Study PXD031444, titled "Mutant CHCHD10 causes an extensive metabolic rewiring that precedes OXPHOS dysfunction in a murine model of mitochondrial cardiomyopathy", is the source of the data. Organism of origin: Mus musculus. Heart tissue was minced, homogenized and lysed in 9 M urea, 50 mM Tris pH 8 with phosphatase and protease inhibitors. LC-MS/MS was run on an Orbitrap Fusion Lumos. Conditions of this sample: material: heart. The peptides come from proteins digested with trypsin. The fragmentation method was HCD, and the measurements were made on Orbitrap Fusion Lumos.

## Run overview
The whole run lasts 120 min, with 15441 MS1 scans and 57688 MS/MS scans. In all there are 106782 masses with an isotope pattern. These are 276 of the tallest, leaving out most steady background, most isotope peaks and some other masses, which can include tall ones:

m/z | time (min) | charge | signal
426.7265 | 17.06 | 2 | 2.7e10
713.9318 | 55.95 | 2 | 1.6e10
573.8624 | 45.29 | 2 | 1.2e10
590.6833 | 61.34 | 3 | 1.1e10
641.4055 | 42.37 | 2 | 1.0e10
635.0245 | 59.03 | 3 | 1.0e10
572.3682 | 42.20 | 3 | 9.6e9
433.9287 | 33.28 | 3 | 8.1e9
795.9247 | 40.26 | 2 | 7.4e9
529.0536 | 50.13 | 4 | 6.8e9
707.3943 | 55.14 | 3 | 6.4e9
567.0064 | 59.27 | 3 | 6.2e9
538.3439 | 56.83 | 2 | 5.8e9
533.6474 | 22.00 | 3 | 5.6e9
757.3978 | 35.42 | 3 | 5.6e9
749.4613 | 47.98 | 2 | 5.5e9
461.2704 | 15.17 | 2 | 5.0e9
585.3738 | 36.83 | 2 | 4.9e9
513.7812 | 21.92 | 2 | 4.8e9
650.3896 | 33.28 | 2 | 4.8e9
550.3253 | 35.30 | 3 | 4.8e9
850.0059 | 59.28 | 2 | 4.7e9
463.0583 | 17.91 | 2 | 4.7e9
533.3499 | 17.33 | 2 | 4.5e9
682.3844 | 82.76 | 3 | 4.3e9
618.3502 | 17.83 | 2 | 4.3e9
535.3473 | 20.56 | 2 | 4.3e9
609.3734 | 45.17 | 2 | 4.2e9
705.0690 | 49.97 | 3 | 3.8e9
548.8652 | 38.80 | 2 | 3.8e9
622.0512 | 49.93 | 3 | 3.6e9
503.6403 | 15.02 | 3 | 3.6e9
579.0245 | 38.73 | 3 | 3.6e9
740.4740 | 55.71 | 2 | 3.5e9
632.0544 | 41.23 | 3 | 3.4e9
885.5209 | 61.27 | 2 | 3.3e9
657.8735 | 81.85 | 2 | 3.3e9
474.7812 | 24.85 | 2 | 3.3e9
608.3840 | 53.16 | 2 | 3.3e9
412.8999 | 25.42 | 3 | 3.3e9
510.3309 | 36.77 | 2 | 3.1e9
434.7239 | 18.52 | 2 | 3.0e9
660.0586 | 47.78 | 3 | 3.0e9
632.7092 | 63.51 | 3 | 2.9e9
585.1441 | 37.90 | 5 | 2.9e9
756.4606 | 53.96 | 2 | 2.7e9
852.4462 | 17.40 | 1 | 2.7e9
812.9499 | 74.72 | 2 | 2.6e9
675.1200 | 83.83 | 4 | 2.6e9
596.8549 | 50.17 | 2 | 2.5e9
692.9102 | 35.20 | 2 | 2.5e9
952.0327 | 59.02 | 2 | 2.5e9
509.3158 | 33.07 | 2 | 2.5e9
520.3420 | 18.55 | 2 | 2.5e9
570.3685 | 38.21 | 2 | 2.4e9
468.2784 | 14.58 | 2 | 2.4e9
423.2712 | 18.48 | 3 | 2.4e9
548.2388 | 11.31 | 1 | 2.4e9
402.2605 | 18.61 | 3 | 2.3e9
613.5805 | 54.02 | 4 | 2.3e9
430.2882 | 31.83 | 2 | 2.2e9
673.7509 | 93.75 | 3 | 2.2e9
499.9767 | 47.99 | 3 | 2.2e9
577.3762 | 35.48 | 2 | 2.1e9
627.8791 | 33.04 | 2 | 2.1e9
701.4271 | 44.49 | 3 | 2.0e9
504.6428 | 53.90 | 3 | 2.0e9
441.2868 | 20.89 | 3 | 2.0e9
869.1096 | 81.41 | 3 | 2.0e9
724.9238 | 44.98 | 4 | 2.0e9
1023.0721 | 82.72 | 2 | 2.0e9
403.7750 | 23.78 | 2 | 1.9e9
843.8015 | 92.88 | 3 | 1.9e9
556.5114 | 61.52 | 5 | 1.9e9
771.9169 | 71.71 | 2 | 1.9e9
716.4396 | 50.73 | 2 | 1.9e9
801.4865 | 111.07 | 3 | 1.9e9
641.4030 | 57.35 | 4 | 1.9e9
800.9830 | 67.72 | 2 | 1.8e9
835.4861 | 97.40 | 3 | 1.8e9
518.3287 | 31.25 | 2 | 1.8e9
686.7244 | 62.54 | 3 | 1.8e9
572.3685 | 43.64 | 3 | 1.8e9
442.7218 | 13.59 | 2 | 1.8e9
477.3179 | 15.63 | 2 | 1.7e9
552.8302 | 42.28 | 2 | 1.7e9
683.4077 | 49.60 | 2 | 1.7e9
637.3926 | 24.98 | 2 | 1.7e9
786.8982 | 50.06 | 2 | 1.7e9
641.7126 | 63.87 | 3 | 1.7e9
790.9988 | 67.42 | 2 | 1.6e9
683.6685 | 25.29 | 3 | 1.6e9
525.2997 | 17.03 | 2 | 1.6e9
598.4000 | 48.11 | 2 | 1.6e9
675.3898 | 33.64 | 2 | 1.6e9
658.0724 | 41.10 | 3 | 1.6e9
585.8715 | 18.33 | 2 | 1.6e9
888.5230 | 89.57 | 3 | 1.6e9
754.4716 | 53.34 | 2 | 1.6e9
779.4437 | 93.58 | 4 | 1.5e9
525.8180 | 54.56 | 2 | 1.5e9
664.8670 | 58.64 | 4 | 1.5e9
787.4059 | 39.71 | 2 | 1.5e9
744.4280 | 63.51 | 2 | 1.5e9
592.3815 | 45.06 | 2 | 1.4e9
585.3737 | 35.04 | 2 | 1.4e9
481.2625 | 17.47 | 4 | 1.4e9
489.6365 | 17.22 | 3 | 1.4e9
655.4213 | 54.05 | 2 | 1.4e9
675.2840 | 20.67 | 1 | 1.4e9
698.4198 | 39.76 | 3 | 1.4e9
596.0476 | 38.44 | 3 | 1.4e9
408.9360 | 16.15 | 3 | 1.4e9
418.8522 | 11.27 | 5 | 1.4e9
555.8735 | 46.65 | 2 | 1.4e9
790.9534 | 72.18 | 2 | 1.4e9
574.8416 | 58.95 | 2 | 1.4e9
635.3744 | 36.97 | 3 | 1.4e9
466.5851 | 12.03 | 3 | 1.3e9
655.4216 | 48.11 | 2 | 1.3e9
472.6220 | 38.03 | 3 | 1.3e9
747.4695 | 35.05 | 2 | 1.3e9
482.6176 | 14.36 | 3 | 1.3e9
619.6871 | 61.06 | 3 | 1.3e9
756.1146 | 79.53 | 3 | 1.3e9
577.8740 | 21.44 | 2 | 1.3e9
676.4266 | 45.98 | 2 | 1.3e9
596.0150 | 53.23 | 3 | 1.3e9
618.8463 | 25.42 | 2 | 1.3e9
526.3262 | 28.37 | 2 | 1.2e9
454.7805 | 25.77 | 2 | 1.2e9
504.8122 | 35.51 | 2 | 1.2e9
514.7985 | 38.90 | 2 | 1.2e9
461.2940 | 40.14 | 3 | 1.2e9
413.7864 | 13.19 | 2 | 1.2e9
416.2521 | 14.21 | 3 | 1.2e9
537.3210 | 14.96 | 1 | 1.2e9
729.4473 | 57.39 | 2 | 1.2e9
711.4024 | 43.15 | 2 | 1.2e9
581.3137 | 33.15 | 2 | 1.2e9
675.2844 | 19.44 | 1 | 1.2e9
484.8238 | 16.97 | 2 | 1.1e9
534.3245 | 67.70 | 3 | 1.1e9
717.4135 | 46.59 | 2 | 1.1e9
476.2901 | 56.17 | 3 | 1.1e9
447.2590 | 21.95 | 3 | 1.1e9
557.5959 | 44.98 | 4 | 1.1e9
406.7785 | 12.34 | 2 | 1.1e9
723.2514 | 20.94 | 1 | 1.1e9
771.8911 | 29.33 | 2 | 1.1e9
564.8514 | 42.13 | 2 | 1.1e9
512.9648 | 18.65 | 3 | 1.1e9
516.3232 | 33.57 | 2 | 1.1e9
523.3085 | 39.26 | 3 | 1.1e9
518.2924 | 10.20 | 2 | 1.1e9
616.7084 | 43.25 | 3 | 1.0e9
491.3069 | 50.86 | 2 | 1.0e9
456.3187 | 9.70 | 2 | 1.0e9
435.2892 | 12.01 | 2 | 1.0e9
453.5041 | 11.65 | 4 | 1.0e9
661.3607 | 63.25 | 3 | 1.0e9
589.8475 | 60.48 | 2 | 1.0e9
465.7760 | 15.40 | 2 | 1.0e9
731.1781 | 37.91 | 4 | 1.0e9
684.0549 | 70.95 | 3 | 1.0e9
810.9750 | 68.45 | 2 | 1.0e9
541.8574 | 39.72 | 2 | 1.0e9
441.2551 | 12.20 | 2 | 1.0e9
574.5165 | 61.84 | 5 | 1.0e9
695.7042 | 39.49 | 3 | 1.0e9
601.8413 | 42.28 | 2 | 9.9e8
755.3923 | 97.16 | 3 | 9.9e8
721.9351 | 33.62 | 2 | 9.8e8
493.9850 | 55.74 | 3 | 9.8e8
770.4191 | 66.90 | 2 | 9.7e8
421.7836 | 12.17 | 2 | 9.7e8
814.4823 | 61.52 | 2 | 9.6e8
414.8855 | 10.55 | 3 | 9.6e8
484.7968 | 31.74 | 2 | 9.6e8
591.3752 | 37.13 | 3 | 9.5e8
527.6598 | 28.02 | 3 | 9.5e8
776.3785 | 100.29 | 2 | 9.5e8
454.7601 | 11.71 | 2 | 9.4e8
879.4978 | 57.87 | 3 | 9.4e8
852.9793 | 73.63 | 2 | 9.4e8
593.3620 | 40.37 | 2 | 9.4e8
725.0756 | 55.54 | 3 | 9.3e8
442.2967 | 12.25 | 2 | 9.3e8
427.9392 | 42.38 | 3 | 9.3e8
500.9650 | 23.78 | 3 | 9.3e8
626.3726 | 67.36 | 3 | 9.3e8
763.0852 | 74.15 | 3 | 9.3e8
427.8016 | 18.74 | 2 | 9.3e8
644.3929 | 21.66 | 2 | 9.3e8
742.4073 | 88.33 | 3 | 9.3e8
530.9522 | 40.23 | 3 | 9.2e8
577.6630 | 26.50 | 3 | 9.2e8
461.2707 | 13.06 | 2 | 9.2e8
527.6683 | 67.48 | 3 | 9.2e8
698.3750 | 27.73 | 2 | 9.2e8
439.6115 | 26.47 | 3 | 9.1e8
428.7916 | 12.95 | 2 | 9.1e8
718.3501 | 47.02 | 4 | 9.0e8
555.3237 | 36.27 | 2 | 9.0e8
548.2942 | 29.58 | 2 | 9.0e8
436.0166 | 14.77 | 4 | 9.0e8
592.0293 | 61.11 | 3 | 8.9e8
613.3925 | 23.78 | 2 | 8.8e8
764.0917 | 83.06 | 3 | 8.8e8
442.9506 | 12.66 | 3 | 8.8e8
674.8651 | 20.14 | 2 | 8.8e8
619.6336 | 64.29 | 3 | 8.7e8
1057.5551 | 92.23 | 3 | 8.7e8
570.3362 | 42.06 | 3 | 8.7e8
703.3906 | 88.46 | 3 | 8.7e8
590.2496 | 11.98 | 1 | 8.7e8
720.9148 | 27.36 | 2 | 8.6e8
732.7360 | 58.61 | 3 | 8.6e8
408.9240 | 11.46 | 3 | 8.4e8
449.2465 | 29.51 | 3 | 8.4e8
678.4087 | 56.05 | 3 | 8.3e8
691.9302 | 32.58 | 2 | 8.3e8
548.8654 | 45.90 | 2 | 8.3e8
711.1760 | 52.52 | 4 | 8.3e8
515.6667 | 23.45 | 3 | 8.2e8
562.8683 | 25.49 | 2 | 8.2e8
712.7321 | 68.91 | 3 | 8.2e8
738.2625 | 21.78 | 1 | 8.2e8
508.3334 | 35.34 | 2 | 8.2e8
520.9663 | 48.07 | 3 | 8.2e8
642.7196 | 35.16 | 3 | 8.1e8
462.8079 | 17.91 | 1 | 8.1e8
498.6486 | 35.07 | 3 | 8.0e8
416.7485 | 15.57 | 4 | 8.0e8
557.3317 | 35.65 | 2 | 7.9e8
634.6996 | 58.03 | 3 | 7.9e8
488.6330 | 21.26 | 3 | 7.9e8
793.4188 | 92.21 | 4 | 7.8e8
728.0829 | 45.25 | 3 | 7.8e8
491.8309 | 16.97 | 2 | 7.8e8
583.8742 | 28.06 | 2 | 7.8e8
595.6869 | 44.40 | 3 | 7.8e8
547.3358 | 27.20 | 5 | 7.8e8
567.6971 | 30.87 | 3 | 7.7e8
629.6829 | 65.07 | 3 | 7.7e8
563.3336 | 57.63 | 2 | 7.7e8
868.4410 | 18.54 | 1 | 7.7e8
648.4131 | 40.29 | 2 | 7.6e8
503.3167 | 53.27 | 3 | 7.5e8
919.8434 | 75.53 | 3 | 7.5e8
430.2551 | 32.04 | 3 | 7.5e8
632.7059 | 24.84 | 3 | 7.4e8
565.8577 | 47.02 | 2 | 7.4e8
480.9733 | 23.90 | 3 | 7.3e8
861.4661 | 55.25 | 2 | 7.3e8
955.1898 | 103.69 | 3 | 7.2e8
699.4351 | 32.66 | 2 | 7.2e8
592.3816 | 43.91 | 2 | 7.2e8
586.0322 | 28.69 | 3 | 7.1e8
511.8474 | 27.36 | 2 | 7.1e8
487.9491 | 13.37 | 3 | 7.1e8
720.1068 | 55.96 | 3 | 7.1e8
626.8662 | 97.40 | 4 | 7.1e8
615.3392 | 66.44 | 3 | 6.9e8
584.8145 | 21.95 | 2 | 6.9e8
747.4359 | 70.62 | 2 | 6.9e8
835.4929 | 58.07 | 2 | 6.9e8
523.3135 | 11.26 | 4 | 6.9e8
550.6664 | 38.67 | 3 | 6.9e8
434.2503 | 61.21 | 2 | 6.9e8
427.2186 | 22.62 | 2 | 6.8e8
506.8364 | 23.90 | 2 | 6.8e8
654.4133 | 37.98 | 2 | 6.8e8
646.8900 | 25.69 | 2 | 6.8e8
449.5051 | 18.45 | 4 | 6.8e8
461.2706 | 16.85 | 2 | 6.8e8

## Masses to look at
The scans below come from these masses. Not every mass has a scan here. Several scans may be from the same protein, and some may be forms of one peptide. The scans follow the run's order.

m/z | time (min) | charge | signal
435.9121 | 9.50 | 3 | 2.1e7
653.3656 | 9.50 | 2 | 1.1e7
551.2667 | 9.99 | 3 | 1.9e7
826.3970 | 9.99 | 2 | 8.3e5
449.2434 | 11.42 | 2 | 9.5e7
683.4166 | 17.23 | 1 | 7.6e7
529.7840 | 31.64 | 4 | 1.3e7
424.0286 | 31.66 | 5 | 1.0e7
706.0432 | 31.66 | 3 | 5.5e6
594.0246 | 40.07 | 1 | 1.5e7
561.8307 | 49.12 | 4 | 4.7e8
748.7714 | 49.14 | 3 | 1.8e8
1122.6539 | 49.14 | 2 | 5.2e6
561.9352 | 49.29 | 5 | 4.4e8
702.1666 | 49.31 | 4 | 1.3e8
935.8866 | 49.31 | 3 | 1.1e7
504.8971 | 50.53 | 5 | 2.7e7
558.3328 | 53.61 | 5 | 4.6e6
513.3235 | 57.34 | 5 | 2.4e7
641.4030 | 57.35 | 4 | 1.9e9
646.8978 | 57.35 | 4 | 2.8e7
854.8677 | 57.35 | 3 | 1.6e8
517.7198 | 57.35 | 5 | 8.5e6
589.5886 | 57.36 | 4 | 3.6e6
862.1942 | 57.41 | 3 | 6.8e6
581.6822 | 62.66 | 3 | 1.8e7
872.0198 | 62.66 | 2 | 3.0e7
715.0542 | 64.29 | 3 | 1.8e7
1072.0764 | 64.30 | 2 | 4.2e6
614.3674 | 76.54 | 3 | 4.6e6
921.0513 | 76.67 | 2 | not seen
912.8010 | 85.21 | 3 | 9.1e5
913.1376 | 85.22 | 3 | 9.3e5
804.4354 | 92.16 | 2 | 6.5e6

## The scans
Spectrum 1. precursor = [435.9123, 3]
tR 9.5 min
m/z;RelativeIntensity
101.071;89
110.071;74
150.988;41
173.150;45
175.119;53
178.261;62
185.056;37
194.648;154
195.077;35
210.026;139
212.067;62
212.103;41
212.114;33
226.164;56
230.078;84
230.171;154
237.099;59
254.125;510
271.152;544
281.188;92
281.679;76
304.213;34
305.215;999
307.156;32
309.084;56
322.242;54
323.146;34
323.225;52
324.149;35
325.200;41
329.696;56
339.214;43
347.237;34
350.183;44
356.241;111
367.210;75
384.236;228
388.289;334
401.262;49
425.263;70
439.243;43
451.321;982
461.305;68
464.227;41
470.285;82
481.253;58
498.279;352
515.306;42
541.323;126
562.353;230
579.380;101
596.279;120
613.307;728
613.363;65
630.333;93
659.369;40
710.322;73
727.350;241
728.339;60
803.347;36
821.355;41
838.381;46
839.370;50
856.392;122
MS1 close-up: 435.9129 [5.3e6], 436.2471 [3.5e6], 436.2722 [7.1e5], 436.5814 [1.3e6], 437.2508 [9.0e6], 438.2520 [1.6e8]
Interpreted peaks:
y1 +K[+304.2071] 451.321
y1 2+ 226.164
y2 +Q 579.380
b2 +NR 271.152
b3 +I 384.236
b4 +N 498.279
b5 +D 613.307
b5 2+ 307.156
b6 +N 727.350
y2-NH3 562.353
y2-NH3 2+ 281.679
b2-NH3 254.125
b3-NH3 367.210
b4-NH3 481.253
b5-NH3 596.279
b6-NH3 710.322
b7-NH3 838.381
a3 356.241
a4 470.285
int ND 230.078
immonium Q 101.071
whole tag 305.215
Top hit: NRINDNQK[+304.2071] (confident, 99%)

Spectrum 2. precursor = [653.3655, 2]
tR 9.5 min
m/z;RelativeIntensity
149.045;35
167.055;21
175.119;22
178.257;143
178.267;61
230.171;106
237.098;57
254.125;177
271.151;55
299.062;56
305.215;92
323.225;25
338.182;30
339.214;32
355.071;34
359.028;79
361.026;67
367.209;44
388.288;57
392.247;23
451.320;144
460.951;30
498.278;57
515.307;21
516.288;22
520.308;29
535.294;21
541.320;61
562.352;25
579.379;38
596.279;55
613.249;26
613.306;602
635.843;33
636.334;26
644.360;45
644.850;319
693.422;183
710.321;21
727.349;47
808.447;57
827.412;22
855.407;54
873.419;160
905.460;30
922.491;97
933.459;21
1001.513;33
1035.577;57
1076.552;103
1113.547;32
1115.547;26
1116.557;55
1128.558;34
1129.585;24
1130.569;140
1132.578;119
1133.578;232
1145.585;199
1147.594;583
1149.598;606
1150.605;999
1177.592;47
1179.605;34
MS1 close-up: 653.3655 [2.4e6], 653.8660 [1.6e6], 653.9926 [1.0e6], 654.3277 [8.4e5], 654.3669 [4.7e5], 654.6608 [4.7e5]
Same neutral mass as scan 1, at another charge and at about the same time. Recurring here: scan 1's b2, b4, b5, b6, y1 and y2.
Interpreted peaks:
y1 +K[+304.2071] 451.320
y2 +Q 579.379
y3 +N 693.422
y4 +D 808.447
y5 +N 922.491
y6 +I 1035.577
b2 +NR 271.151
b4 +IN 498.278
b5 +D 613.306
b6 +N 727.349
b7 +Q 855.407
y2-NH3 562.352
y5-NH3 905.460
b2-NH3 254.125
b3-NH3 367.209
b5-NH3 596.279
b6-NH3 710.321
a7 827.412
p-H2O 2+ 644.360
p-NH3 2+ 644.850
whole tag 305.215
Top hit: NRINDNQK[+304.2071] (confident, 99%)

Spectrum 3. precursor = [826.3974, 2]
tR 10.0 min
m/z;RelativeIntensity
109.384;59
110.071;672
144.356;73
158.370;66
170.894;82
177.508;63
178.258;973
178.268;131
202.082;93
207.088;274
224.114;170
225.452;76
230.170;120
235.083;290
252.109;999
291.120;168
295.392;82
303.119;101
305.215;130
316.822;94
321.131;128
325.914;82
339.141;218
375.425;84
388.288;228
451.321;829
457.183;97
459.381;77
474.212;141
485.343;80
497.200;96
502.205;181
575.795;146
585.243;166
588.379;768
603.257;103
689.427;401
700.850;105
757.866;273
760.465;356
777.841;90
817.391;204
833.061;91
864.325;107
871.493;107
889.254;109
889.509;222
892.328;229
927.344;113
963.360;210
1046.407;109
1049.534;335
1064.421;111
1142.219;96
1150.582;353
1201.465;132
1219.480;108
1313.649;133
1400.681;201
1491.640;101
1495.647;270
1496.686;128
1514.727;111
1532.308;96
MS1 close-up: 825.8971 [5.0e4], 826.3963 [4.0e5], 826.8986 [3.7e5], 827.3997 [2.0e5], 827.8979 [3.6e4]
Interpreted peaks:
y1 +K[+304.2071] 451.321
y2 +H 588.379
y3 +T 689.427
y4 +A 760.465
y5 +E 889.509
y6 +C[+57.0215] 1049.534
y7 +T 1150.582
y7 2+ 575.795
y8 +Y 1313.649
y9 +S 1400.681
y9 2+ 700.850
y10 +N 1514.727
y10 2+ 757.866
b2 +HN 252.109
b3 +S 339.141
b4 +Y 502.205
b5 +T 603.257
b7 +C[+57.0215]E 892.328
b8 +A 963.360
b9 +T 1064.421
b10 +H 1201.465
y5-H2O 871.493
b2-NH3 235.083
b3-H2O 321.131
b5-H2O 585.243
b9-H2O 1046.407
a2 224.114
a4 474.212
p-H2O 2+ 817.391
int NS 202.082
immonium H 110.071
whole tag 305.215
Top hit: HNSYTC[+57.0215]EATHK[+304.2071] (confident, 99%)

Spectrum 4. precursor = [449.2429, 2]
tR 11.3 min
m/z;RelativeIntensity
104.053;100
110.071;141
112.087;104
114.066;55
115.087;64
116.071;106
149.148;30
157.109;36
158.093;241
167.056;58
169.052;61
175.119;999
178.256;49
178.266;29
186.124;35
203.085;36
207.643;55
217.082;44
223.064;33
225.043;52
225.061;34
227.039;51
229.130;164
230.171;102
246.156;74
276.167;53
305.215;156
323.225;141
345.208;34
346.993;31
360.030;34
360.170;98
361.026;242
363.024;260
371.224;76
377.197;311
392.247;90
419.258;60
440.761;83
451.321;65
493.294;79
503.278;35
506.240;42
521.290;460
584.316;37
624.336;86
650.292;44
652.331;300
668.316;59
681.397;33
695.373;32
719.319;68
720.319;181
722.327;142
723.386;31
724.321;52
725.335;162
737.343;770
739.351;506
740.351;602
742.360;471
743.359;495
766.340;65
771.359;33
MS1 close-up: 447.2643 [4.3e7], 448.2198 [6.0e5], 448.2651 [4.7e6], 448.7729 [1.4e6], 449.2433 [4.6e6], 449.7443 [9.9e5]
Interpreted peaks: no ion series assigned
Top hit: unidentified

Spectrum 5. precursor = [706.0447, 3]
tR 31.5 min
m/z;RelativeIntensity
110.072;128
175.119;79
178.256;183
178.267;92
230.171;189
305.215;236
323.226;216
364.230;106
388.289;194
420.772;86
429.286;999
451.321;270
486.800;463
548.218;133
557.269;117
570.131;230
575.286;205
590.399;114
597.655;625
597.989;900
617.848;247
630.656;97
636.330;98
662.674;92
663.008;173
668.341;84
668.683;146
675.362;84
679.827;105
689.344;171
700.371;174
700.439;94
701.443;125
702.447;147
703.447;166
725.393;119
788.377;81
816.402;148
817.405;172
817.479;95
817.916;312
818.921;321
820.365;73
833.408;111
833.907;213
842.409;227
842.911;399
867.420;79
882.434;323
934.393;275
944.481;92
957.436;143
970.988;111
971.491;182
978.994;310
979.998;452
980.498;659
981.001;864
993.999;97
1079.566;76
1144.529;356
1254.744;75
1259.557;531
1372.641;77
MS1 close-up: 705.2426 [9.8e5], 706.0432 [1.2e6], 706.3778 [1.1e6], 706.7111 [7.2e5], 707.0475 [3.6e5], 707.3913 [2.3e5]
Interpreted peaks:
y1 +K[+304.2071] 451.321
y4 2+ +IHR 429.286
y5 2+ +D 486.800
y7 2+ +FD 617.848
y8 2+ +D 675.362
y12 3+ 597.655
b6 668.341
b8 +VD 882.434
b10 +FD 1144.529
b11 +D 1259.557
b12 +I 1372.641
b14 2+ +HR 833.408
y2-NH3 590.399
y3-NH3 2+ 364.230
y4-NH3 2+ 420.772
y13-H2O 2+ 944.481
p-NH3 3+ 700.371
immonium H 110.072
whole tag 305.215
y12 3+ 13C 597.989
b14 2+ 13C 833.907
Top hit: IPDGERVDFDDIHRK[+304.2071] (confident, 99%)

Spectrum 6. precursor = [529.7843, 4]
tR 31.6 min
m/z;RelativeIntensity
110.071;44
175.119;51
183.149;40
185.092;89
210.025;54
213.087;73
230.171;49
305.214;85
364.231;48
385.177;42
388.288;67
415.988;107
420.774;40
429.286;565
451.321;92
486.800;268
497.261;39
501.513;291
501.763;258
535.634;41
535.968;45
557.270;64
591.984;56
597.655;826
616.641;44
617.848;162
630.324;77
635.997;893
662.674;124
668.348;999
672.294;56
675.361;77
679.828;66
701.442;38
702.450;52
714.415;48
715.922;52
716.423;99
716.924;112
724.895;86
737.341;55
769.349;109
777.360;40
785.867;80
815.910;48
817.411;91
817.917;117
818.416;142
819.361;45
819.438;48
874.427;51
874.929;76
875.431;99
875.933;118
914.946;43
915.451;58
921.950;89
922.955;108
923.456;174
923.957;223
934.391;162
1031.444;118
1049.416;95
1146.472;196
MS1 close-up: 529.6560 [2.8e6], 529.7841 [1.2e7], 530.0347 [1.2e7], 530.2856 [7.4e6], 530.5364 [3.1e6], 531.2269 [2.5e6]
Same neutral mass as scan 5, at another charge and at about the same time. The peaks in common include that scan's y1, y4 2+, y5 2+, y7 2+, y8 2+ and y12 3+.
Interpreted peaks:
y1 +K[+304.2071] 451.321
y4 2+ +IHR 429.286
y5 2+ +D 486.800
y7 2+ +FD 617.848
y8 2+ +D 675.361
y9 2+ +V 724.895
y10 3+ +R 535.634
y12 3+ +GE 597.655
y13 3+ +D 635.997
y14 4+ +P 501.513
y3-NH3 2+ 364.231
y4-NH3 2+ 420.774
a2 183.149
int PD-CO 185.092
int PD 213.087
immonium H 110.071
whole tag 305.214
y14 4+ 13C 501.763
y10 3+ 13C 535.968
Top hit: IPDGERVDFDDIHRK[+304.2071] (confident, 99%)

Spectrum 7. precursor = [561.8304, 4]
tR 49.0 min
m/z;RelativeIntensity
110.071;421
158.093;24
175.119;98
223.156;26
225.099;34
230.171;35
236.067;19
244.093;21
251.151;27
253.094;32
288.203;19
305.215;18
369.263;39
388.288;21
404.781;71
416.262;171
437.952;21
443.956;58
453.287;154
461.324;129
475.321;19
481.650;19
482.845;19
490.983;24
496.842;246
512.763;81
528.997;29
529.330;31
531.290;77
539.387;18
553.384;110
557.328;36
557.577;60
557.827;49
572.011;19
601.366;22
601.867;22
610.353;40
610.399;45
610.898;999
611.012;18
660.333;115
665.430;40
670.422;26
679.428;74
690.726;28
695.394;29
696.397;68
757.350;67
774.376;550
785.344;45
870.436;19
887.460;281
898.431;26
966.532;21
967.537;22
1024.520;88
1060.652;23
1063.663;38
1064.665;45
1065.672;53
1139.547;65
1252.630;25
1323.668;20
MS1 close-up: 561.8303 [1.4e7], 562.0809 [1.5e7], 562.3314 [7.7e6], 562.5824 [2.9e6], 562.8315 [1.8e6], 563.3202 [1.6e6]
Interpreted peaks:
y1 +R 175.119
y2 +L 288.203
y3 +Q 416.262
y4 +D 531.290
y5 +E 660.333
y6 +N 774.376
y7 +L 887.460
y8 +H 1024.520
y8 2+ 512.763
y9 +D 1139.547
y10 +I 1252.630
y11 +A 1323.668
b1 2+ +[+304.2071]-K[+304.2071] 369.263
b2 2+ +A 404.781
b3 2+ +L 461.324
b4 2+ +A 496.842
b5 2+ +I 553.384
b6 2+ +D 610.898
b7 2+ +H 679.428
b7 3+ 453.287
b8 3+ +L 490.983
b9 3+ +N 528.997
b10 3+ +E 572.011
b11 3+ +D 610.353
y1-NH3 158.093
y6-NH3 757.350
y7-NH3 870.436
b7-H2O 2+ 670.422
p-H2O 4+ 557.328
p-NH3 4+ 557.577
int HL-CO 223.156
int DH-CO 225.099
int NE 244.093
int HL 251.151
int DH 253.094
immonium H 110.071
whole tag 305.215
b9 3+ 13C 529.330
p-NH3 4+ 13C 557.827
Top hit: [+304.2071]-K[+304.2071]ALAIDHLNEDQLR (confident, 99%)

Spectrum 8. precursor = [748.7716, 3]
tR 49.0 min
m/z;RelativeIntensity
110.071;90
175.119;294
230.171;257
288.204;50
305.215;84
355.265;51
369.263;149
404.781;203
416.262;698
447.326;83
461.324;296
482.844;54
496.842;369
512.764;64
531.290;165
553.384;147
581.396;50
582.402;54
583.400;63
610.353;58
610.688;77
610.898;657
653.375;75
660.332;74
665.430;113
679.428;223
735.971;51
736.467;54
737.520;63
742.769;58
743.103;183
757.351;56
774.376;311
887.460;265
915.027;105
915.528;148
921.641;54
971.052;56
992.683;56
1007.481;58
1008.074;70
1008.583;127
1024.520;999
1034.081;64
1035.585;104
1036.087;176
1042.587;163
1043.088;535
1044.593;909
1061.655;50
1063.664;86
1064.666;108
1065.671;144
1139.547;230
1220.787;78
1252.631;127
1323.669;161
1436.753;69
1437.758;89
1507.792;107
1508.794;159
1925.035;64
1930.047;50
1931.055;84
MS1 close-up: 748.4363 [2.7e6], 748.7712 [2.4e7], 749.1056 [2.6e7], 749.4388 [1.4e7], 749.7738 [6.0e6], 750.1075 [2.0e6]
Same neutral mass as scan 7, at another charge and at about the same time. The peaks in common include scan 7's y5, y6, y7, y8, y8 2+, y9, y10 and y11.
Interpreted peaks:
y1 +R 175.119
y2 +L 288.204
y3 +Q 416.262
y4 +D 531.290
y5 +E 660.332
y6 +N 774.376
y7 +L 887.460
y8 +H 1024.520
y8 2+ 512.764
y9 +D 1139.547
y10 +I 1252.631
y11 +A 1323.669
y12 +L 1436.753
y13 +A 1507.792
b1 +[+304.2071]-K[+304.2071] 737.520
b1 2+ 369.263
b2 2+ +A 404.781
b3 +L 921.641
b3 2+ 461.324
b4 +A 992.683
b4 2+ 496.842
b5 2+ +I 553.384
b6 +D 1220.787
b6 2+ 610.898
b7 2+ +H 679.428
b8 2+ +L 735.971
b11 2+ +NED 915.027
y6-NH3 757.351
p-H2O 3+ 742.769
p-NH3 3+ 743.103
immonium H 110.071
whole tag 305.215
b8 2+ 13C 736.467
b11 2+ 13C 915.528
y12 13C 1437.758
y13 13C 1508.794
Top hit: [+304.2071]-K[+304.2071]ALAIDHLNEDQLR (confident, 99%)

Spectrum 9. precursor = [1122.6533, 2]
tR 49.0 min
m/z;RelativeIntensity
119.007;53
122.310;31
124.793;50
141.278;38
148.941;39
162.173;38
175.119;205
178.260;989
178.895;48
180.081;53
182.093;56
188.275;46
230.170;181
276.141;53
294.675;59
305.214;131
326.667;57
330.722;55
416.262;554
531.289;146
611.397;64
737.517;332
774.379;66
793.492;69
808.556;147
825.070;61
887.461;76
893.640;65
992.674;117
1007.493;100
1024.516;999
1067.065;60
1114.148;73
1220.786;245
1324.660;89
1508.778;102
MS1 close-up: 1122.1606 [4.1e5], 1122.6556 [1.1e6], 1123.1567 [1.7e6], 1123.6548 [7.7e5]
Same neutral mass as scan 7, in a different charge state and at about the same time. Recurring here: that scan's y1, y3, y4, y6, y7 and y8.
Interpreted peaks:
y1 +R 175.119
y3 +QL 416.262
y4 +D 531.289
y6 +NE 774.379
y7 +L 887.461
y8 +H 1024.516
b1 +[+304.2071]-K[+304.2071] 737.517
b2 +A 808.556
b4 +LA 992.674
b6 +ID 1220.786
y8-NH3 1007.493
a3 893.640
p-NH3 2+ 1114.148
whole tag 305.214
Top hit: [+304.2071]-K[+304.2071]ALAIDHLNEDQLR (confident, 99%)

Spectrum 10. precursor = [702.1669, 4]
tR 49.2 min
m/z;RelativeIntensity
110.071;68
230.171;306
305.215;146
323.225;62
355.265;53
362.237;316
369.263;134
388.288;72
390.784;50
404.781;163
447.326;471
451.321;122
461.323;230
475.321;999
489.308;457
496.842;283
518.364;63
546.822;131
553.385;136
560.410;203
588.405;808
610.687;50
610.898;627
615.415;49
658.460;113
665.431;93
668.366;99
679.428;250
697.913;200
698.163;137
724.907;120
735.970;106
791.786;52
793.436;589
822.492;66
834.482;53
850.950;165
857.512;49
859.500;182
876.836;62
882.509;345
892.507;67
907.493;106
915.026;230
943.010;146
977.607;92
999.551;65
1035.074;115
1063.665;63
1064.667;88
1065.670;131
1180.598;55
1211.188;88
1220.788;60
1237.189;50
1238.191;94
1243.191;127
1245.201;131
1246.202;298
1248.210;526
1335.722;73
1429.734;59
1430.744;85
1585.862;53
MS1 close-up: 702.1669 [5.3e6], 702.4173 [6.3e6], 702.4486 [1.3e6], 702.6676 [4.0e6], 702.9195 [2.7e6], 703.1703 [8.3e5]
Relative to scan 8, the neutral mass is about 561.35 Da heavier. Recurring here: that scan's b3 2+, b4 2+, b5 2+, b6, b6 2+, b7 2+, b8 2+ and b11 2+. Shifted by that mass, divided by the ion's charge: scan 8's y3 to 977.607 (y5 here), y6 to 1335.722 (y8 here), y8 to 1585.862 (y10 here), y8 2+ to 793.436 (y10 2+ here).
Interpreted peaks:
y1 +K[+304.2071] 451.321
y5 977.607
y5 2+ 489.308
y6 2+ +D 546.822
y8 +NE 1335.722
y8 2+ 668.366
y9 2+ +L 724.907
y10 +H 1585.862
y10 2+ 793.436
y11 2+ +D 850.950
y12 2+ +I 907.493
y13 2+ +A 943.010
y14 2+ +L 999.551
y15 2+ +A 1035.074
b1 2+ +[+304.2071]-K[+304.2071] 369.263
b2 2+ +A 404.781
b3 2+ +L 461.323
b4 2+ +A 496.842
b5 2+ +I 553.385
b6 +D 1220.788
b6 2+ 610.898
b7 2+ +H 679.428
b8 2+ +L 735.970
b10 2+ +NE 857.512
b11 2+ +D 915.026
p-NH3 4+ 697.913
immonium H 110.071
whole tag 305.215
p-NH3 4+ 13C 698.163
Top hit: [+304.2071]-K[+304.2071]ALAIDHLNEDQLREK[+304.2071] (confident, 99%)

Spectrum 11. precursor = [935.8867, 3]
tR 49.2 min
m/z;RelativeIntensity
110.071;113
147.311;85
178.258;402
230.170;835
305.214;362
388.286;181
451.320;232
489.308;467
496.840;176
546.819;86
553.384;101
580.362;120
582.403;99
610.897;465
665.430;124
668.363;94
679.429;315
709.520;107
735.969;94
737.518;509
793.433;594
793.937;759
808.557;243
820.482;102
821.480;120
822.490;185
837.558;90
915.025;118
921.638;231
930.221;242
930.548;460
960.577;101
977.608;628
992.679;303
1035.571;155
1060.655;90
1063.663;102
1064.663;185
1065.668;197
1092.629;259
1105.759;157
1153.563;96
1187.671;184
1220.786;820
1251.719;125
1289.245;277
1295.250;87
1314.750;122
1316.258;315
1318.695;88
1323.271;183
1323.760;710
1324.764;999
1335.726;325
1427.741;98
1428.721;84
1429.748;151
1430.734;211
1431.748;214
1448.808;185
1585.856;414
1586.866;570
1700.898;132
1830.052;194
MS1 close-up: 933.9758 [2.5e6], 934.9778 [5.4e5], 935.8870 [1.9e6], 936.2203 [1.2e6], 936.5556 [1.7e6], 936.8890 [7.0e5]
Same neutral mass as scan 10, at another charge and at about the same time. Recurring here: that scan's y1, y5, y5 2+, y6 2+, y8, y8 2+, y10 and y10 2+.
Interpreted peaks:
y1 +K[+304.2071] 451.320
y2 +E 580.362
y5 +QLR 977.608
y5 2+ 489.308
y6 +D 1092.629
y6 2+ 546.819
y8 +NE 1335.726
y8 2+ 668.363
y9 +L 1448.808
y10 +H 1585.856
y10 2+ 793.433
y11 +D 1700.898
b1 +[+304.2071]-K[+304.2071] 737.518
b2 +A 808.557
b3 +L 921.638
b4 +A 992.679
b4 2+ 496.840
b5 +I 1105.759
b5 2+ 553.384
b6 +D 1220.786
b6 2+ 610.897
b7 2+ +H 679.429
b8 2+ +L 735.969
b11 2+ +NED 915.025
y5-NH3 960.577
y8-NH3 1318.695
a1 709.520
p-NH3 3+ 930.221
immonium H 110.071
whole tag 305.214
y10 2+ 13C 793.937
p-NH3 3+ 13C 930.548
y10 13C 1586.866
Top hit: [+304.2071]-K[+304.2071]ALAIDHLNEDQLREK[+304.2071] (confident, 99%)

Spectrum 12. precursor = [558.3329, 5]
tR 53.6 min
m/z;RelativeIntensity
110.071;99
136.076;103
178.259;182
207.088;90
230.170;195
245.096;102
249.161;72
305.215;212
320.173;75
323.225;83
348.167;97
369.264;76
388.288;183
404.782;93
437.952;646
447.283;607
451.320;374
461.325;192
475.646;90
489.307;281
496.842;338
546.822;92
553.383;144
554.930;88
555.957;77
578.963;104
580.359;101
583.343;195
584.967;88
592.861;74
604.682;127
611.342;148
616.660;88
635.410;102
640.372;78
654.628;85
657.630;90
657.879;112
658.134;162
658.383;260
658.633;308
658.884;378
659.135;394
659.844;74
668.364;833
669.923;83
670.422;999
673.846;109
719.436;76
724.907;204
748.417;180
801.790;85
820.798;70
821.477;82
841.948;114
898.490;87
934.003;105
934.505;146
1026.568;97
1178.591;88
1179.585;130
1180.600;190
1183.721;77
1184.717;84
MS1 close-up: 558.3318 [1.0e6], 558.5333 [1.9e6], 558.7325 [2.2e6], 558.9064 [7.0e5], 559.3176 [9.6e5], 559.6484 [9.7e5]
Against scan 11, this peptide measures about 18.01 Da lighter. Shared peaks include that scan's b4 2+, b5 2+, y1, y2, y5 2+, y6 2+ and y8 2+. Shifted by that mass, divided by the ion's charge: scan 11's b7 2+ to 670.422.
Interpreted peaks:
y1 +K[+304.2071] 451.320
y2 +E 580.359
y5 2+ +QLR 489.307
y6 2+ +D 546.822
y7 2+ +E 611.342
y8 2+ +N 668.364
y9 2+ +L 724.907
y11 2+ +D[-18.0106]H 841.948
y12 2+ +I 898.490
y13 2+ +A 934.003
b1 2+ +[+304.2071]-K[+304.2071] 369.264
b2 2+ +A 404.782
b3 2+ +L 461.325
b4 2+ +A 496.842
b5 2+ +I 553.383
b7 2+ +D[-18.0106]H 670.422
b7 3+ 447.283
y3-NH3 719.436
y8-NH3 2+ 659.844
p-NH3 5+ 554.930
int ID[-18.0106]H 348.167
immonium H 110.071
whole tag 305.215
y13 2+ 13C 934.505
Top hit: [+304.2071]-K[+304.2071]ALAID[-18.0106]HLNEDQLREK[+304.2071] (probable, 90%)

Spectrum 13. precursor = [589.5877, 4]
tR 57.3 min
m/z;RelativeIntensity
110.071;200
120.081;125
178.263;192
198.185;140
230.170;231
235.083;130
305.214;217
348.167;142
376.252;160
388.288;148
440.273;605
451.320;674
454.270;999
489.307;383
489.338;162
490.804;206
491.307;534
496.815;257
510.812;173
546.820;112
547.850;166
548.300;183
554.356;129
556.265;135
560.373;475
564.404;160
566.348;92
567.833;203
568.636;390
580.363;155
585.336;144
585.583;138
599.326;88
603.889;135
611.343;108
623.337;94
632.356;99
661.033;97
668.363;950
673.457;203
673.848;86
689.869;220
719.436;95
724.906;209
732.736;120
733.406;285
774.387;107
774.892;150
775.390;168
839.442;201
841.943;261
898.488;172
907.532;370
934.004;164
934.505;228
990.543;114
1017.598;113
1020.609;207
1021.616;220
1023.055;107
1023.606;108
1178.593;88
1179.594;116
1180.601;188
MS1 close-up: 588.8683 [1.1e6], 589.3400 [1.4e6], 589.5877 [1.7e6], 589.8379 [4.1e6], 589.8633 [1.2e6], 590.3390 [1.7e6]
Against scan 12, this peptide measures about 432.31 Da lighter. The peaks in common include scan 12's y5 2+, y6 2+, y7 2+, y8 2+, y9 2+, y11 2+, y12 2+ and y13 2+. Shifted by that mass, divided by the ion's charge: scan 12's b7 2+ to 454.270 (b6 2+ here).
Interpreted peaks:
y1 +K[+304.2071] 451.320
y2 +E 580.363
y5 2+ +QLR 489.307
y6 2+ +D 546.820
y7 2+ +E 611.343
y8 2+ +N 668.363
y9 2+ +L 724.906
y11 2+ +D[-18.0106]H 841.943
y12 2+ +I 898.488
y12 3+ 599.326
y13 2+ +A 934.004
y14 2+ +L 990.543
b1 +[+304.2071]-A 376.252
b2 +L 489.338
b3 +A 560.373
b4 +I 673.457
b6 +D[-18.0106]H 907.532
b6 2+ 454.270
b7 +L 1020.609
b7 2+ 510.812
b8 2+ +N 567.833
b9 2+ +E 632.356
b10 2+ +D 689.869
y3-NH3 719.436
p-NH3 4+ 585.336
int D[-18.0106]H 235.083
int ID[-18.0106]H 348.167
immonium H 110.071
whole tag 305.214
p-NH3 4+ 13C 585.583
y13 2+ 13C 934.505
b7 13C 1021.616
Top hit: [+304.2071]-ALAID[-18.0106]HLNEDQLREK[+304.2071] (probable, 90%)

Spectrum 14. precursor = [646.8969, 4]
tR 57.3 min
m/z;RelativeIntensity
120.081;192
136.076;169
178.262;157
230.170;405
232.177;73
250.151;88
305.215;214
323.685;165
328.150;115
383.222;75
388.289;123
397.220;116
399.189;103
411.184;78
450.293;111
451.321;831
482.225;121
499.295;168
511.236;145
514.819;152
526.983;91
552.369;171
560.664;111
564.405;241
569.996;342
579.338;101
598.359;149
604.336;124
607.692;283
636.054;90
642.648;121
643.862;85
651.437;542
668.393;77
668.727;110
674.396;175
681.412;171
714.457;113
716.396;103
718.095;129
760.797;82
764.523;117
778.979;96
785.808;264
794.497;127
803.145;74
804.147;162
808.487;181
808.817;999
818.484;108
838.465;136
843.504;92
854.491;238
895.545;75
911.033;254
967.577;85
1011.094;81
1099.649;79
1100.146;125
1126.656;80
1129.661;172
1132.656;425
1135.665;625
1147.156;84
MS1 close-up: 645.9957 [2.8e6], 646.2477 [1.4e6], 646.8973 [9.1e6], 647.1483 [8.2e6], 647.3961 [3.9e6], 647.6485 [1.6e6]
Interpreted peaks:
y1 +K[+304.2071] 451.321
y2 +L 564.405
y3 +S 651.437
y4 +I 764.523
y6 2+ +E[+21.9819]L 514.819
y7 2+ +E 579.338
y8 2+ +E 643.862
b4 2+ 714.457
b5 2+ +E 778.979
b6 2+ +E[+21.9819] 854.491
b6 3+ 569.996
b7 2+ +L 911.033
b7 3+ 607.692
b8 2+ +I 967.577
b9 2+ +S 1011.094
b9 3+ 674.396
p-NH3 4+ 642.648
whole tag 305.215
Top hit: [+304.2071]-K[+304.2071]K[+304.2071]EEEELISLK[+304.2071] with a sodium ion in place of a proton (+21.982 Da) (unlocalised) (probable, 90%)

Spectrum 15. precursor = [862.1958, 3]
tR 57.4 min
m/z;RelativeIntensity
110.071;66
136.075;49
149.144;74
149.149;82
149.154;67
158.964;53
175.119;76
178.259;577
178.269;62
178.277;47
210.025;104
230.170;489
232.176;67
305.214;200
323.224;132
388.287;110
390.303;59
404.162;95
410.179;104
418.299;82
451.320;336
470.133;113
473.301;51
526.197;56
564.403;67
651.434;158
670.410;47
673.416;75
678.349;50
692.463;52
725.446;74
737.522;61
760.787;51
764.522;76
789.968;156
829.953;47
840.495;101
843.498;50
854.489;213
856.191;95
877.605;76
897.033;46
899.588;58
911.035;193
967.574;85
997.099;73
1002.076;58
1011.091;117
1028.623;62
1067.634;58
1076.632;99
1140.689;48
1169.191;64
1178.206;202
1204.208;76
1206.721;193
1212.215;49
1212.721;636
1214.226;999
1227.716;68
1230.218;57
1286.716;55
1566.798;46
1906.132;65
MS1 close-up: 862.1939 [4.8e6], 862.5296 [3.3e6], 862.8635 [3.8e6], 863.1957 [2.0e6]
The same neutral mass as scan 14, at another charge and at about the same time. A modification may sit on another residue here, which would move the fragments between the two sites. Shared peaks include scan 14's b6 2+, b7 2+, b8 2+, b9 2+, y1, y2, y3 and y4.
Interpreted peaks:
y1 +K[+304.2071] 451.320
y2 +L 564.403
y3 +S 651.434
y4 +I 764.522
y5 +L 877.605
y8 +E[+21.9819]EE 1286.716
b1 +[+304.2071]-K[+304.2071] 737.522
b4 2+ +K[+304.2071]EE[+21.9819] 725.446
b5 2+ +E 789.968
b6 2+ +E 854.489
b7 2+ +L 911.035
b8 2+ +I 967.574
b9 2+ +S 1011.091
b10 2+ +L 1067.634
b9-H2O 2+ 1002.076
p-H2O 3+ 856.191
whole tag 305.214
Top hit: [+304.2071]-K[+304.2071]K[+304.2071]EEEELISLK[+304.2071] plus a sodium ion in place of a proton (+21.982 Da), site not determined (probable, 90%)

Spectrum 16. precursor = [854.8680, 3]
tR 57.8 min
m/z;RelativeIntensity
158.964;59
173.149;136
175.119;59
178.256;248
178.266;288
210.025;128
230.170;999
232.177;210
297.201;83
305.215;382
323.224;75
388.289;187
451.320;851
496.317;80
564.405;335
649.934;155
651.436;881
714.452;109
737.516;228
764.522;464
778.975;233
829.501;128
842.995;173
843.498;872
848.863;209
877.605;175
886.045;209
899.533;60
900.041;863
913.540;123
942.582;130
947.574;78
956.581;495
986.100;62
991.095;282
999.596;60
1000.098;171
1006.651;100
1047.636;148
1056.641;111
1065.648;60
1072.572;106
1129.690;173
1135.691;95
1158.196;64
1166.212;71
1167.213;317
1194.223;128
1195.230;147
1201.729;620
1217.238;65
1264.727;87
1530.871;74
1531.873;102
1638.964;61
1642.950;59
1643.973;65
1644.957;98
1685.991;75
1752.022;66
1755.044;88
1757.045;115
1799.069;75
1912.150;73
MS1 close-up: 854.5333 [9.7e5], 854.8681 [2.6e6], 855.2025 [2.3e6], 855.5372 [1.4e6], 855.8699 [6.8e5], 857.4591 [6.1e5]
Compared with scan 14, the neutral mass is about 21.98 Da lighter. Recurring here: that scan's b4 2+, b5 2+, y1, y2, y3 and y4. Moved by the same mass, divided by the ion's charge: scan 14's b6 2+ to 843.498, b7 2+ to 900.041, b8 2+ to 956.581, b9 2+ to 1000.098.
Interpreted peaks:
y1 +K[+304.2071] 451.320
y2 +L 564.405
y3 +S 651.436
y4 +I 764.522
y5 +L 877.605
y6 +E 1006.651
y7 +E 1135.691
y8 +E 1264.727
y10 2+ +K[+304.2071]E 913.540
b1 +[+304.2071]-K[+304.2071] 737.516
b3 2+ +K[+304.2071]E 649.934
b4 2+ +E 714.452
b5 2+ +E 778.975
b6 +E 1685.991
b6 2+ 843.498
b7 +L 1799.069
b7 2+ 900.041
b8 +I 1912.150
b8 2+ 956.581
b9 2+ +S 1000.098
b10 2+ +L 1056.641
b8-H2O 2+ 947.574
b9-H2O 2+ 991.095
b10-H2O 2+ 1047.636
p-H2O 3+ 848.863
whole tag 305.215
Top hit: [+304.2071]-K[+304.2071]K[+304.2071]EEEELISLK[+304.2071] (confident, 99%)

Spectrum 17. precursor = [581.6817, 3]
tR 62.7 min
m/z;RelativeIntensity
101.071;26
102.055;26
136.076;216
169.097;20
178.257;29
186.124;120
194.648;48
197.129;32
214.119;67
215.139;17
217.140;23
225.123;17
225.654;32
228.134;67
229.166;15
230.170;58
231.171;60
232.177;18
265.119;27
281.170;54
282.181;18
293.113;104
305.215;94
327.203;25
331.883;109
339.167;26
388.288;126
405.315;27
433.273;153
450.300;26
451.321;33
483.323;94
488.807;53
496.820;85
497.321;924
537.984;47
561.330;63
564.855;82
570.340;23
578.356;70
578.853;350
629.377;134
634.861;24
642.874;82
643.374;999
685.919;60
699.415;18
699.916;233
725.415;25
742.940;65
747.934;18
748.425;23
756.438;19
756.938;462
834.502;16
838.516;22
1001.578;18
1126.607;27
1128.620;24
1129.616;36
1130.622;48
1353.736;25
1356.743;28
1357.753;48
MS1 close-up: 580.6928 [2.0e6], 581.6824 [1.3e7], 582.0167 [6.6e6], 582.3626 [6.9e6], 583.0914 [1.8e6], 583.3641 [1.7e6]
Interpreted peaks:
y2 +VL 231.171
b1 +[+304.2071]-Q 433.273
b2 +Q 561.330
b3 2+ +K[+304.2071] 497.321
b4 2+ +Y 578.853
b5 2+ +E 643.374
b6 2+ +I 699.916
b7 2+ +N 756.938
y3-H2O 327.203
b3-NH3 2+ 488.807
b4-NH3 2+ 570.340
b5-NH3 2+ 634.861
b7-H2O 2+ 747.934
b7-NH3 2+ 748.425
int NV-CO 186.124
int NV 214.119
int IN 228.134
int YE-CO 265.119
int YE 293.113
int K[+304.2071]YE 725.415
immonium Q 101.071
immonium E 102.055
immonium Y 136.076
whole tag 305.215
y2 13C 232.177
Top hit: [+304.2071]-QQK[+304.2071]YEINVL (confident, 99%)

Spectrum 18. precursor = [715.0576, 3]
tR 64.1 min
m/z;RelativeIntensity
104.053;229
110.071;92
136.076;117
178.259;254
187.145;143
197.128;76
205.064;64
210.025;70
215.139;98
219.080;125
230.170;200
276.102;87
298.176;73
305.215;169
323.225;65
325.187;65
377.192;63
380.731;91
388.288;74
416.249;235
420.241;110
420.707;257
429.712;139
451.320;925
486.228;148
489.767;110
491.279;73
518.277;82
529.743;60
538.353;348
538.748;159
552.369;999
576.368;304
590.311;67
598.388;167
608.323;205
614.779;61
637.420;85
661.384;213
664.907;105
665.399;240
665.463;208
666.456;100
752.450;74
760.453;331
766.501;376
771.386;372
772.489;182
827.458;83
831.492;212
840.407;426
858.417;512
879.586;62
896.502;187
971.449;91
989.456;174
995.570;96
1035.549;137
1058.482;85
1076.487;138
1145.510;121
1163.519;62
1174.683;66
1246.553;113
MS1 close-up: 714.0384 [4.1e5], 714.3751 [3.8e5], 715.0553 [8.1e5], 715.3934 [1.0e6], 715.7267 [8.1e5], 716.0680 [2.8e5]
Interpreted peaks:
y1 +K[+304.2071] 451.320
y2 +T 552.369
y4 +TL 766.501
y5 +L 879.586
b1 +[+304.2071]-D 420.241
b3 +ST 608.323
b4 +Y 771.386
b5 +S 858.417
b6 +M 989.456
b7 +S 1076.487
b8 +S 1163.519
b3-H2O 590.311
b5-H2O 840.407
b6-H2O 971.449
b7-H2O 1058.482
b8-H2O 1145.510
b9-H2O 1246.553
int TL-CO 187.145
int TL-H2O 197.128
int TL 215.139
int SM 219.080
immonium M 104.053
immonium Y 136.076
whole tag 305.215
Top hit: [+304.2071]-DSTYSMSSTLTLTK[+304.2071] (confident, 99%)
Likely interfering peptide: [+304.2071]-ADIGVAM[+15.9949]GIVGSDVSK[+304.2071] [z=3] - b2 491.279, y2 538.353, y3 637.420, b4 661.384, y4 752.450, b5 760.453, b6 831.492, y6 896.502, y7 995.570, b8 1035.549

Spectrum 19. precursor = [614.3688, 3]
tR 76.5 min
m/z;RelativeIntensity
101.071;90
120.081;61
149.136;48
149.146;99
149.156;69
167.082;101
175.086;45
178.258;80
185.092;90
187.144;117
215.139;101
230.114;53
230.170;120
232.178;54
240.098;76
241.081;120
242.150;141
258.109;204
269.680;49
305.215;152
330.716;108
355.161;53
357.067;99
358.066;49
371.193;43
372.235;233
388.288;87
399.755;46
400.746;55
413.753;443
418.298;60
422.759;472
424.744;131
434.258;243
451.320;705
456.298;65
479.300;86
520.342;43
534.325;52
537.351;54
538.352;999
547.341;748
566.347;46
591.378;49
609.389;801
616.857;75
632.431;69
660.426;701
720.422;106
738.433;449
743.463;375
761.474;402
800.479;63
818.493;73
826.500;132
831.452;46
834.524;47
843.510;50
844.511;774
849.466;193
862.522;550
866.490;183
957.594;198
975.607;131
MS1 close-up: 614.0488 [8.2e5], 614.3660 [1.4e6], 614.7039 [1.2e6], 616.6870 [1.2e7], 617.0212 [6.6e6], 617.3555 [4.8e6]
Interpreted peaks:
y1 +K[+304.2071] 451.320
y2 +S 538.352
y2 2+ 269.680
y3 +A 609.389
y4 +E 738.433
y5 +Q 866.490
b1 +[+304.2071]-E 434.258
b2 +L 547.341
b3 +L 660.426
b4 +T 761.474
b5 +T 862.522
b6 +L 975.607
y2-H2O 520.342
y3-H2O 591.378
y4-H2O 720.422
y5-NH3 849.466
y5-H2O 2+ 424.744
b4-H2O 743.463
b5-H2O 844.511
b6-H2O 957.594
a3 632.431
a5 834.524
int LT-CO 187.144
int LT 215.139
int QE-CO 230.114
int QE-H2O 240.098
int LQ 242.150
int QE 258.109
int LQE 371.193
immonium Q 101.071
whole tag 305.215
Top hit: [+304.2071]-ELLTTLQEASK[+304.2071] (confident, 99%)

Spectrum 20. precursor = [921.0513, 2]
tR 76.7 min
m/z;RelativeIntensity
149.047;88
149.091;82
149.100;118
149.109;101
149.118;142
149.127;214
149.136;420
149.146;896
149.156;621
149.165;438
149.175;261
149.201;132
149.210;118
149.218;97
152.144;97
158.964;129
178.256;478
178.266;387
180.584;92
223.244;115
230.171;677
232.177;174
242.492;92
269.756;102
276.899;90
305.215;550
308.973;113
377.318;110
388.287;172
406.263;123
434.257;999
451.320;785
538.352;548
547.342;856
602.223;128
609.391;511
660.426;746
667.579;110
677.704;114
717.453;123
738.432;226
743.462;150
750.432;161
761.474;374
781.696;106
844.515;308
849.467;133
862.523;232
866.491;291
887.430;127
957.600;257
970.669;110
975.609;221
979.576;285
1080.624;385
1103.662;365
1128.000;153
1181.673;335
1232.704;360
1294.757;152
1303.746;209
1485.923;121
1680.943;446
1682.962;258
The same neutral mass as scan 19, at another charge and at about the same time. Shared peaks include scan 19's b4, b5, b6, y1, y2, y3, y4 and y5.
Interpreted peaks:
y1 +K[+304.2071] 451.320
y2 +S 538.352
y3 +A 609.391
y4 +E 738.432
y5 +Q 866.491
y6 +L 979.576
y7 +T 1080.624
y8 +T 1181.673
y9 +L 1294.757
b1 +[+304.2071]-E 434.257
b2 +L 547.342
b3 +L 660.426
b4 +T 761.474
b5 +T 862.523
b6 +L 975.609
b7 +Q 1103.662
b8 +E 1232.704
b9 +A 1303.746
y5-NH3 849.467
b4-H2O 743.462
b5-H2O 844.515
b6-H2O 957.600
a1 406.263
whole tag 305.215
Top hit: [+304.2071]-ELLTTLQEASK[+304.2071] (confident, 99%)

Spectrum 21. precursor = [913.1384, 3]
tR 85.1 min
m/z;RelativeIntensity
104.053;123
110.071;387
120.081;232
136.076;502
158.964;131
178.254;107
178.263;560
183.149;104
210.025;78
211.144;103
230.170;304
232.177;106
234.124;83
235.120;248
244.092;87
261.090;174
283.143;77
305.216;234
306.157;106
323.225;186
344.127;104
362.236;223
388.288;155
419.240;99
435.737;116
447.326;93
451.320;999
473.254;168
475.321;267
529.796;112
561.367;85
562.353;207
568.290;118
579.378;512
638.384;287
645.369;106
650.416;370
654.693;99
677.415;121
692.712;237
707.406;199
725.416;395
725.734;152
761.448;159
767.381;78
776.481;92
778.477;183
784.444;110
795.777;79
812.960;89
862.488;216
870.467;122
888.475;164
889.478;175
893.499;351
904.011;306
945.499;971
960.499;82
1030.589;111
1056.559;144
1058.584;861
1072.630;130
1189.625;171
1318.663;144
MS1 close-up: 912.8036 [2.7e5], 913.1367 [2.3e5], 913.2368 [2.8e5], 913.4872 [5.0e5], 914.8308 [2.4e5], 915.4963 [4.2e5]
Interpreted peaks:
y1 +K[+304.2071] 451.320
y2 +Q 579.378
y3 +A 650.416
y4 +Q 778.477
y5 +D 893.499
y6 +Y 1056.559
b1 +[+304.2071]-G 362.236
b2 +I 475.321
b3 +Y 638.384
b4 +S 725.416
b8 1189.625
b9 +E 1318.663
y2-H2O 561.367
y2-NH3 562.353
y4-NH3 761.448
b4-H2O 707.406
a2 447.326
int DQ 244.092
immonium M 104.053
immonium F 120.081
immonium Y 136.076
whole tag 305.216
Top hit: [+304.2071]-GIYSFGLM[+15.9949]ETNFYDQAQK[+304.2071] via the M+1 peak (confident, 99%)

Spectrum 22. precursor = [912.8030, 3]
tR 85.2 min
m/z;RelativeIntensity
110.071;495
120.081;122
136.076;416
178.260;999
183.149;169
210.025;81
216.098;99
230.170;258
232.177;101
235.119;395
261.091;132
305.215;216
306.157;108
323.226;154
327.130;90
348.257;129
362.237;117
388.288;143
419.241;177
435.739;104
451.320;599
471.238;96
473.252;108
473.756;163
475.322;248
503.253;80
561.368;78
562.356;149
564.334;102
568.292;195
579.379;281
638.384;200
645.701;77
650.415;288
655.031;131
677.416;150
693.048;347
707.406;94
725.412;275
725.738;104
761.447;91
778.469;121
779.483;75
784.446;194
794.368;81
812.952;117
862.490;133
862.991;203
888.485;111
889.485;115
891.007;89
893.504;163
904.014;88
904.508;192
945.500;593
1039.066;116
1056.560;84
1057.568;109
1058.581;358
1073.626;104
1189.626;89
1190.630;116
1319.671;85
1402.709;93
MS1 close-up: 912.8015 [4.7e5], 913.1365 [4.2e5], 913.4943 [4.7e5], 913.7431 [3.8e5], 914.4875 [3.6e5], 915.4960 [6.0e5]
Interpreted peaks:
y1 +K[+304.2071] 451.320
y2 +Q 579.379
y3 +A 650.415
y4 +Q 778.469
y5 +D 893.504
y6 +Y 1056.560
b1 +[+304.2071]-G 362.237
b2 +I 475.322
b3 +Y 638.384
b4 +S 725.412
b8 1189.626
y2-H2O 561.368
y2-NH3 562.356
y4-NH3 761.447
b4-H2O 707.406
immonium F 120.081
immonium Y 136.076
whole tag 305.215
y6 13C 1057.568
b8 13C 1190.630
Top hit: [+304.2071]-GIYSFGLM[+15.9949]ETNFYDQAQK[+304.2071] (confident, 99%)

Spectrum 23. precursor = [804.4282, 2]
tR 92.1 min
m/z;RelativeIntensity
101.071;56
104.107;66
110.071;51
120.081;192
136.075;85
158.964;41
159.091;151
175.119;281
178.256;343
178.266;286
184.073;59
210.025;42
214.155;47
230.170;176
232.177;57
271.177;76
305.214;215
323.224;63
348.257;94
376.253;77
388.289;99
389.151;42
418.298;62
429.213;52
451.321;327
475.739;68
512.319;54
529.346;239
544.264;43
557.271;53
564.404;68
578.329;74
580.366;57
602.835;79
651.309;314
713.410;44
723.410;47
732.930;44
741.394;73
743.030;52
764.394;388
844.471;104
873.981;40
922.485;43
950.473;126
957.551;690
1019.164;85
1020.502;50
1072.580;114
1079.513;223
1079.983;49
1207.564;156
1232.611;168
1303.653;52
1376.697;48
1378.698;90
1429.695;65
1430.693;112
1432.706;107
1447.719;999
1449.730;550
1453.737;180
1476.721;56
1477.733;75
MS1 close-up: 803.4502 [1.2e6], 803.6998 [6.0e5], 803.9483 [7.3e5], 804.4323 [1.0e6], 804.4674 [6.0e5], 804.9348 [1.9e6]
Interpreted peaks:
y1 +R 175.119
y4 +QIL 529.346
y6 +WE 844.471
y7 +L 957.551
y8 +D 1072.580
y9 +C[+57.0215] 1232.611
b1 +[+304.2071]-A 376.253
b3 +C[+57.0215]D 651.309
b4 +L 764.394
b5 +W 950.473
b6 +E 1079.513
b7 +Q 1207.564
y2-NH3 271.177
y4-NH3 512.319
a1 348.257
int C[+57.0215]DL 389.151
int LWE 429.213
int LWEQ 557.271
immonium Q 101.071
immonium W 159.091
whole tag 305.214
Top hit: [+304.2071]-AC[+57.0215]DLWEQILR (confident, 99%)

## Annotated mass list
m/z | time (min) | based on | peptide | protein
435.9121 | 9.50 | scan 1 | NRINDNQK[+304.2071] | Tnnt2
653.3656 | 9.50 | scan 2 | NRINDNQK[+304.2071] | Tnnt2
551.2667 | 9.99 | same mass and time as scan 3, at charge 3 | HNSYTC[+57.0215]EATHK[+304.2071] | Igk
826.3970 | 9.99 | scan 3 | HNSYTC[+57.0215]EATHK[+304.2071] | Igk
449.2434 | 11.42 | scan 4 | unlabelled | -
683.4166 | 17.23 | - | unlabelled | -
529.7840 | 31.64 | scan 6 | IPDGERVDFDDIHRK[+304.2071] | Tnnt2
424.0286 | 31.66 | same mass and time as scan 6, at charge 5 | IPDGERVDFDDIHRK[+304.2071] | Tnnt2
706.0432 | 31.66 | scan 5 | IPDGERVDFDDIHRK[+304.2071] | Tnnt2
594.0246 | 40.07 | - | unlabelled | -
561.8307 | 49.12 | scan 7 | [+304.2071]-K[+304.2071]ALAIDHLNEDQLR | Tnnt2
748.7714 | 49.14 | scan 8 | [+304.2071]-K[+304.2071]ALAIDHLNEDQLR | Tnnt2
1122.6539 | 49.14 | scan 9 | [+304.2071]-K[+304.2071]ALAIDHLNEDQLR | Tnnt2
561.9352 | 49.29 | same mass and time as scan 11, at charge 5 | [+304.2071]-K[+304.2071]ALAIDHLNEDQLREK[+304.2071] | Tnnt2
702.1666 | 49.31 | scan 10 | [+304.2071]-K[+304.2071]ALAIDHLNEDQLREK[+304.2071] | Tnnt2
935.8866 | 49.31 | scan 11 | [+304.2071]-K[+304.2071]ALAIDHLNEDQLREK[+304.2071] | Tnnt2
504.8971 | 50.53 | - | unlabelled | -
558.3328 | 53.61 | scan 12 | [+304.2071]-K[+304.2071]ALAID[-18.0106]HLNEDQLREK[+304.2071] | Tnnt2
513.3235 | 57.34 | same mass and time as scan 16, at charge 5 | [+304.2071]-K[+304.2071]K[+304.2071]EEEELISLK[+304.2071] | Tnnt2
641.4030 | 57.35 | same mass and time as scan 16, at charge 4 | [+304.2071]-K[+304.2071]K[+304.2071]EEEELISLK[+304.2071] | Tnnt2
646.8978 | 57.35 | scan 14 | [+304.2071]-K[+304.2071]K[+304.2071]EEEELISLK[+304.2071] plus a sodium ion in place of a proton (+21.982 Da), site not determined | Tnnt2
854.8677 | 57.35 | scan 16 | [+304.2071]-K[+304.2071]K[+304.2071]EEEELISLK[+304.2071] | Tnnt2
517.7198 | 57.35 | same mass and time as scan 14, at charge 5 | [+304.2071]-K[+304.2071]K[+304.2071]EEEELISLK[+304.2071] with a sodium ion in place of a proton (+21.982 Da) (unlocalised) | Tnnt2
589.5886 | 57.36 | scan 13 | [+304.2071]-ALAID[-18.0106]HLNEDQLREK[+304.2071] | Tnnt2
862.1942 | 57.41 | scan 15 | [+304.2071]-K[+304.2071]K[+304.2071]EEEELISLK[+304.2071], carrying a sodium ion in place of a proton (+21.982 Da) at an undetermined site | Tnnt2
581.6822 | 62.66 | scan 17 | [+304.2071]-QQK[+304.2071]YEINVL | Tnnt2 (or a close relative)
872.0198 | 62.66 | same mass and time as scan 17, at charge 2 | [+304.2071]-QQK[+304.2071]YEINVL | Tnnt2 (or a close relative)
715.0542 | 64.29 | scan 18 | [+304.2071]-DSTYSMSSTLTLTK[+304.2071] | Igk
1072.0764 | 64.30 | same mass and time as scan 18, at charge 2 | [+304.2071]-DSTYSMSSTLTLTK[+304.2071] | Igk
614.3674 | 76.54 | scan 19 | [+304.2071]-ELLTTLQEASK[+304.2071] | Ttc38
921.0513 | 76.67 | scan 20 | [+304.2071]-ELLTTLQEASK[+304.2071] | Ttc38
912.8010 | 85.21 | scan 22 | [+304.2071]-GIYSFGLM[+15.9949]ETNFYDQAQK[+304.2071] | Ttc38
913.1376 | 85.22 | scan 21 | [+304.2071]-GIYSFGLM[+15.9949]ETNFYDQAQK[+304.2071] via the M+1 peak | Ttc38
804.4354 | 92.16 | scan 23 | [+304.2071]-AC[+57.0215]DLWEQILR | Ttc38

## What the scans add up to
- Scans 1, 2, 5, 6, 7, 8, 9, 10, 11, 12, 13, 14, 15, 16 and 17: 7 peptides of Troponin T, cardiac muscle (Tnnt2, P50752). These scans cover residues 92-106, 127-137, 230-245, 269-277 and 279-286 of its 301 residues. 1 of the peptides could also come from a close relative.
- Scans 3 and 18: 2 peptides of Igk protein (Igk, Q58EU8). These scans cover residues 195-208 and 214-224 of its 239 residues.
- Scans 19, 20, 21, 22 and 23: 3 peptides of Tetratricopeptide repeat protein 38 (Ttc38, A3KMP2). These scans cover residues 123-132, 180-197 and 347-357 of its 465 residues.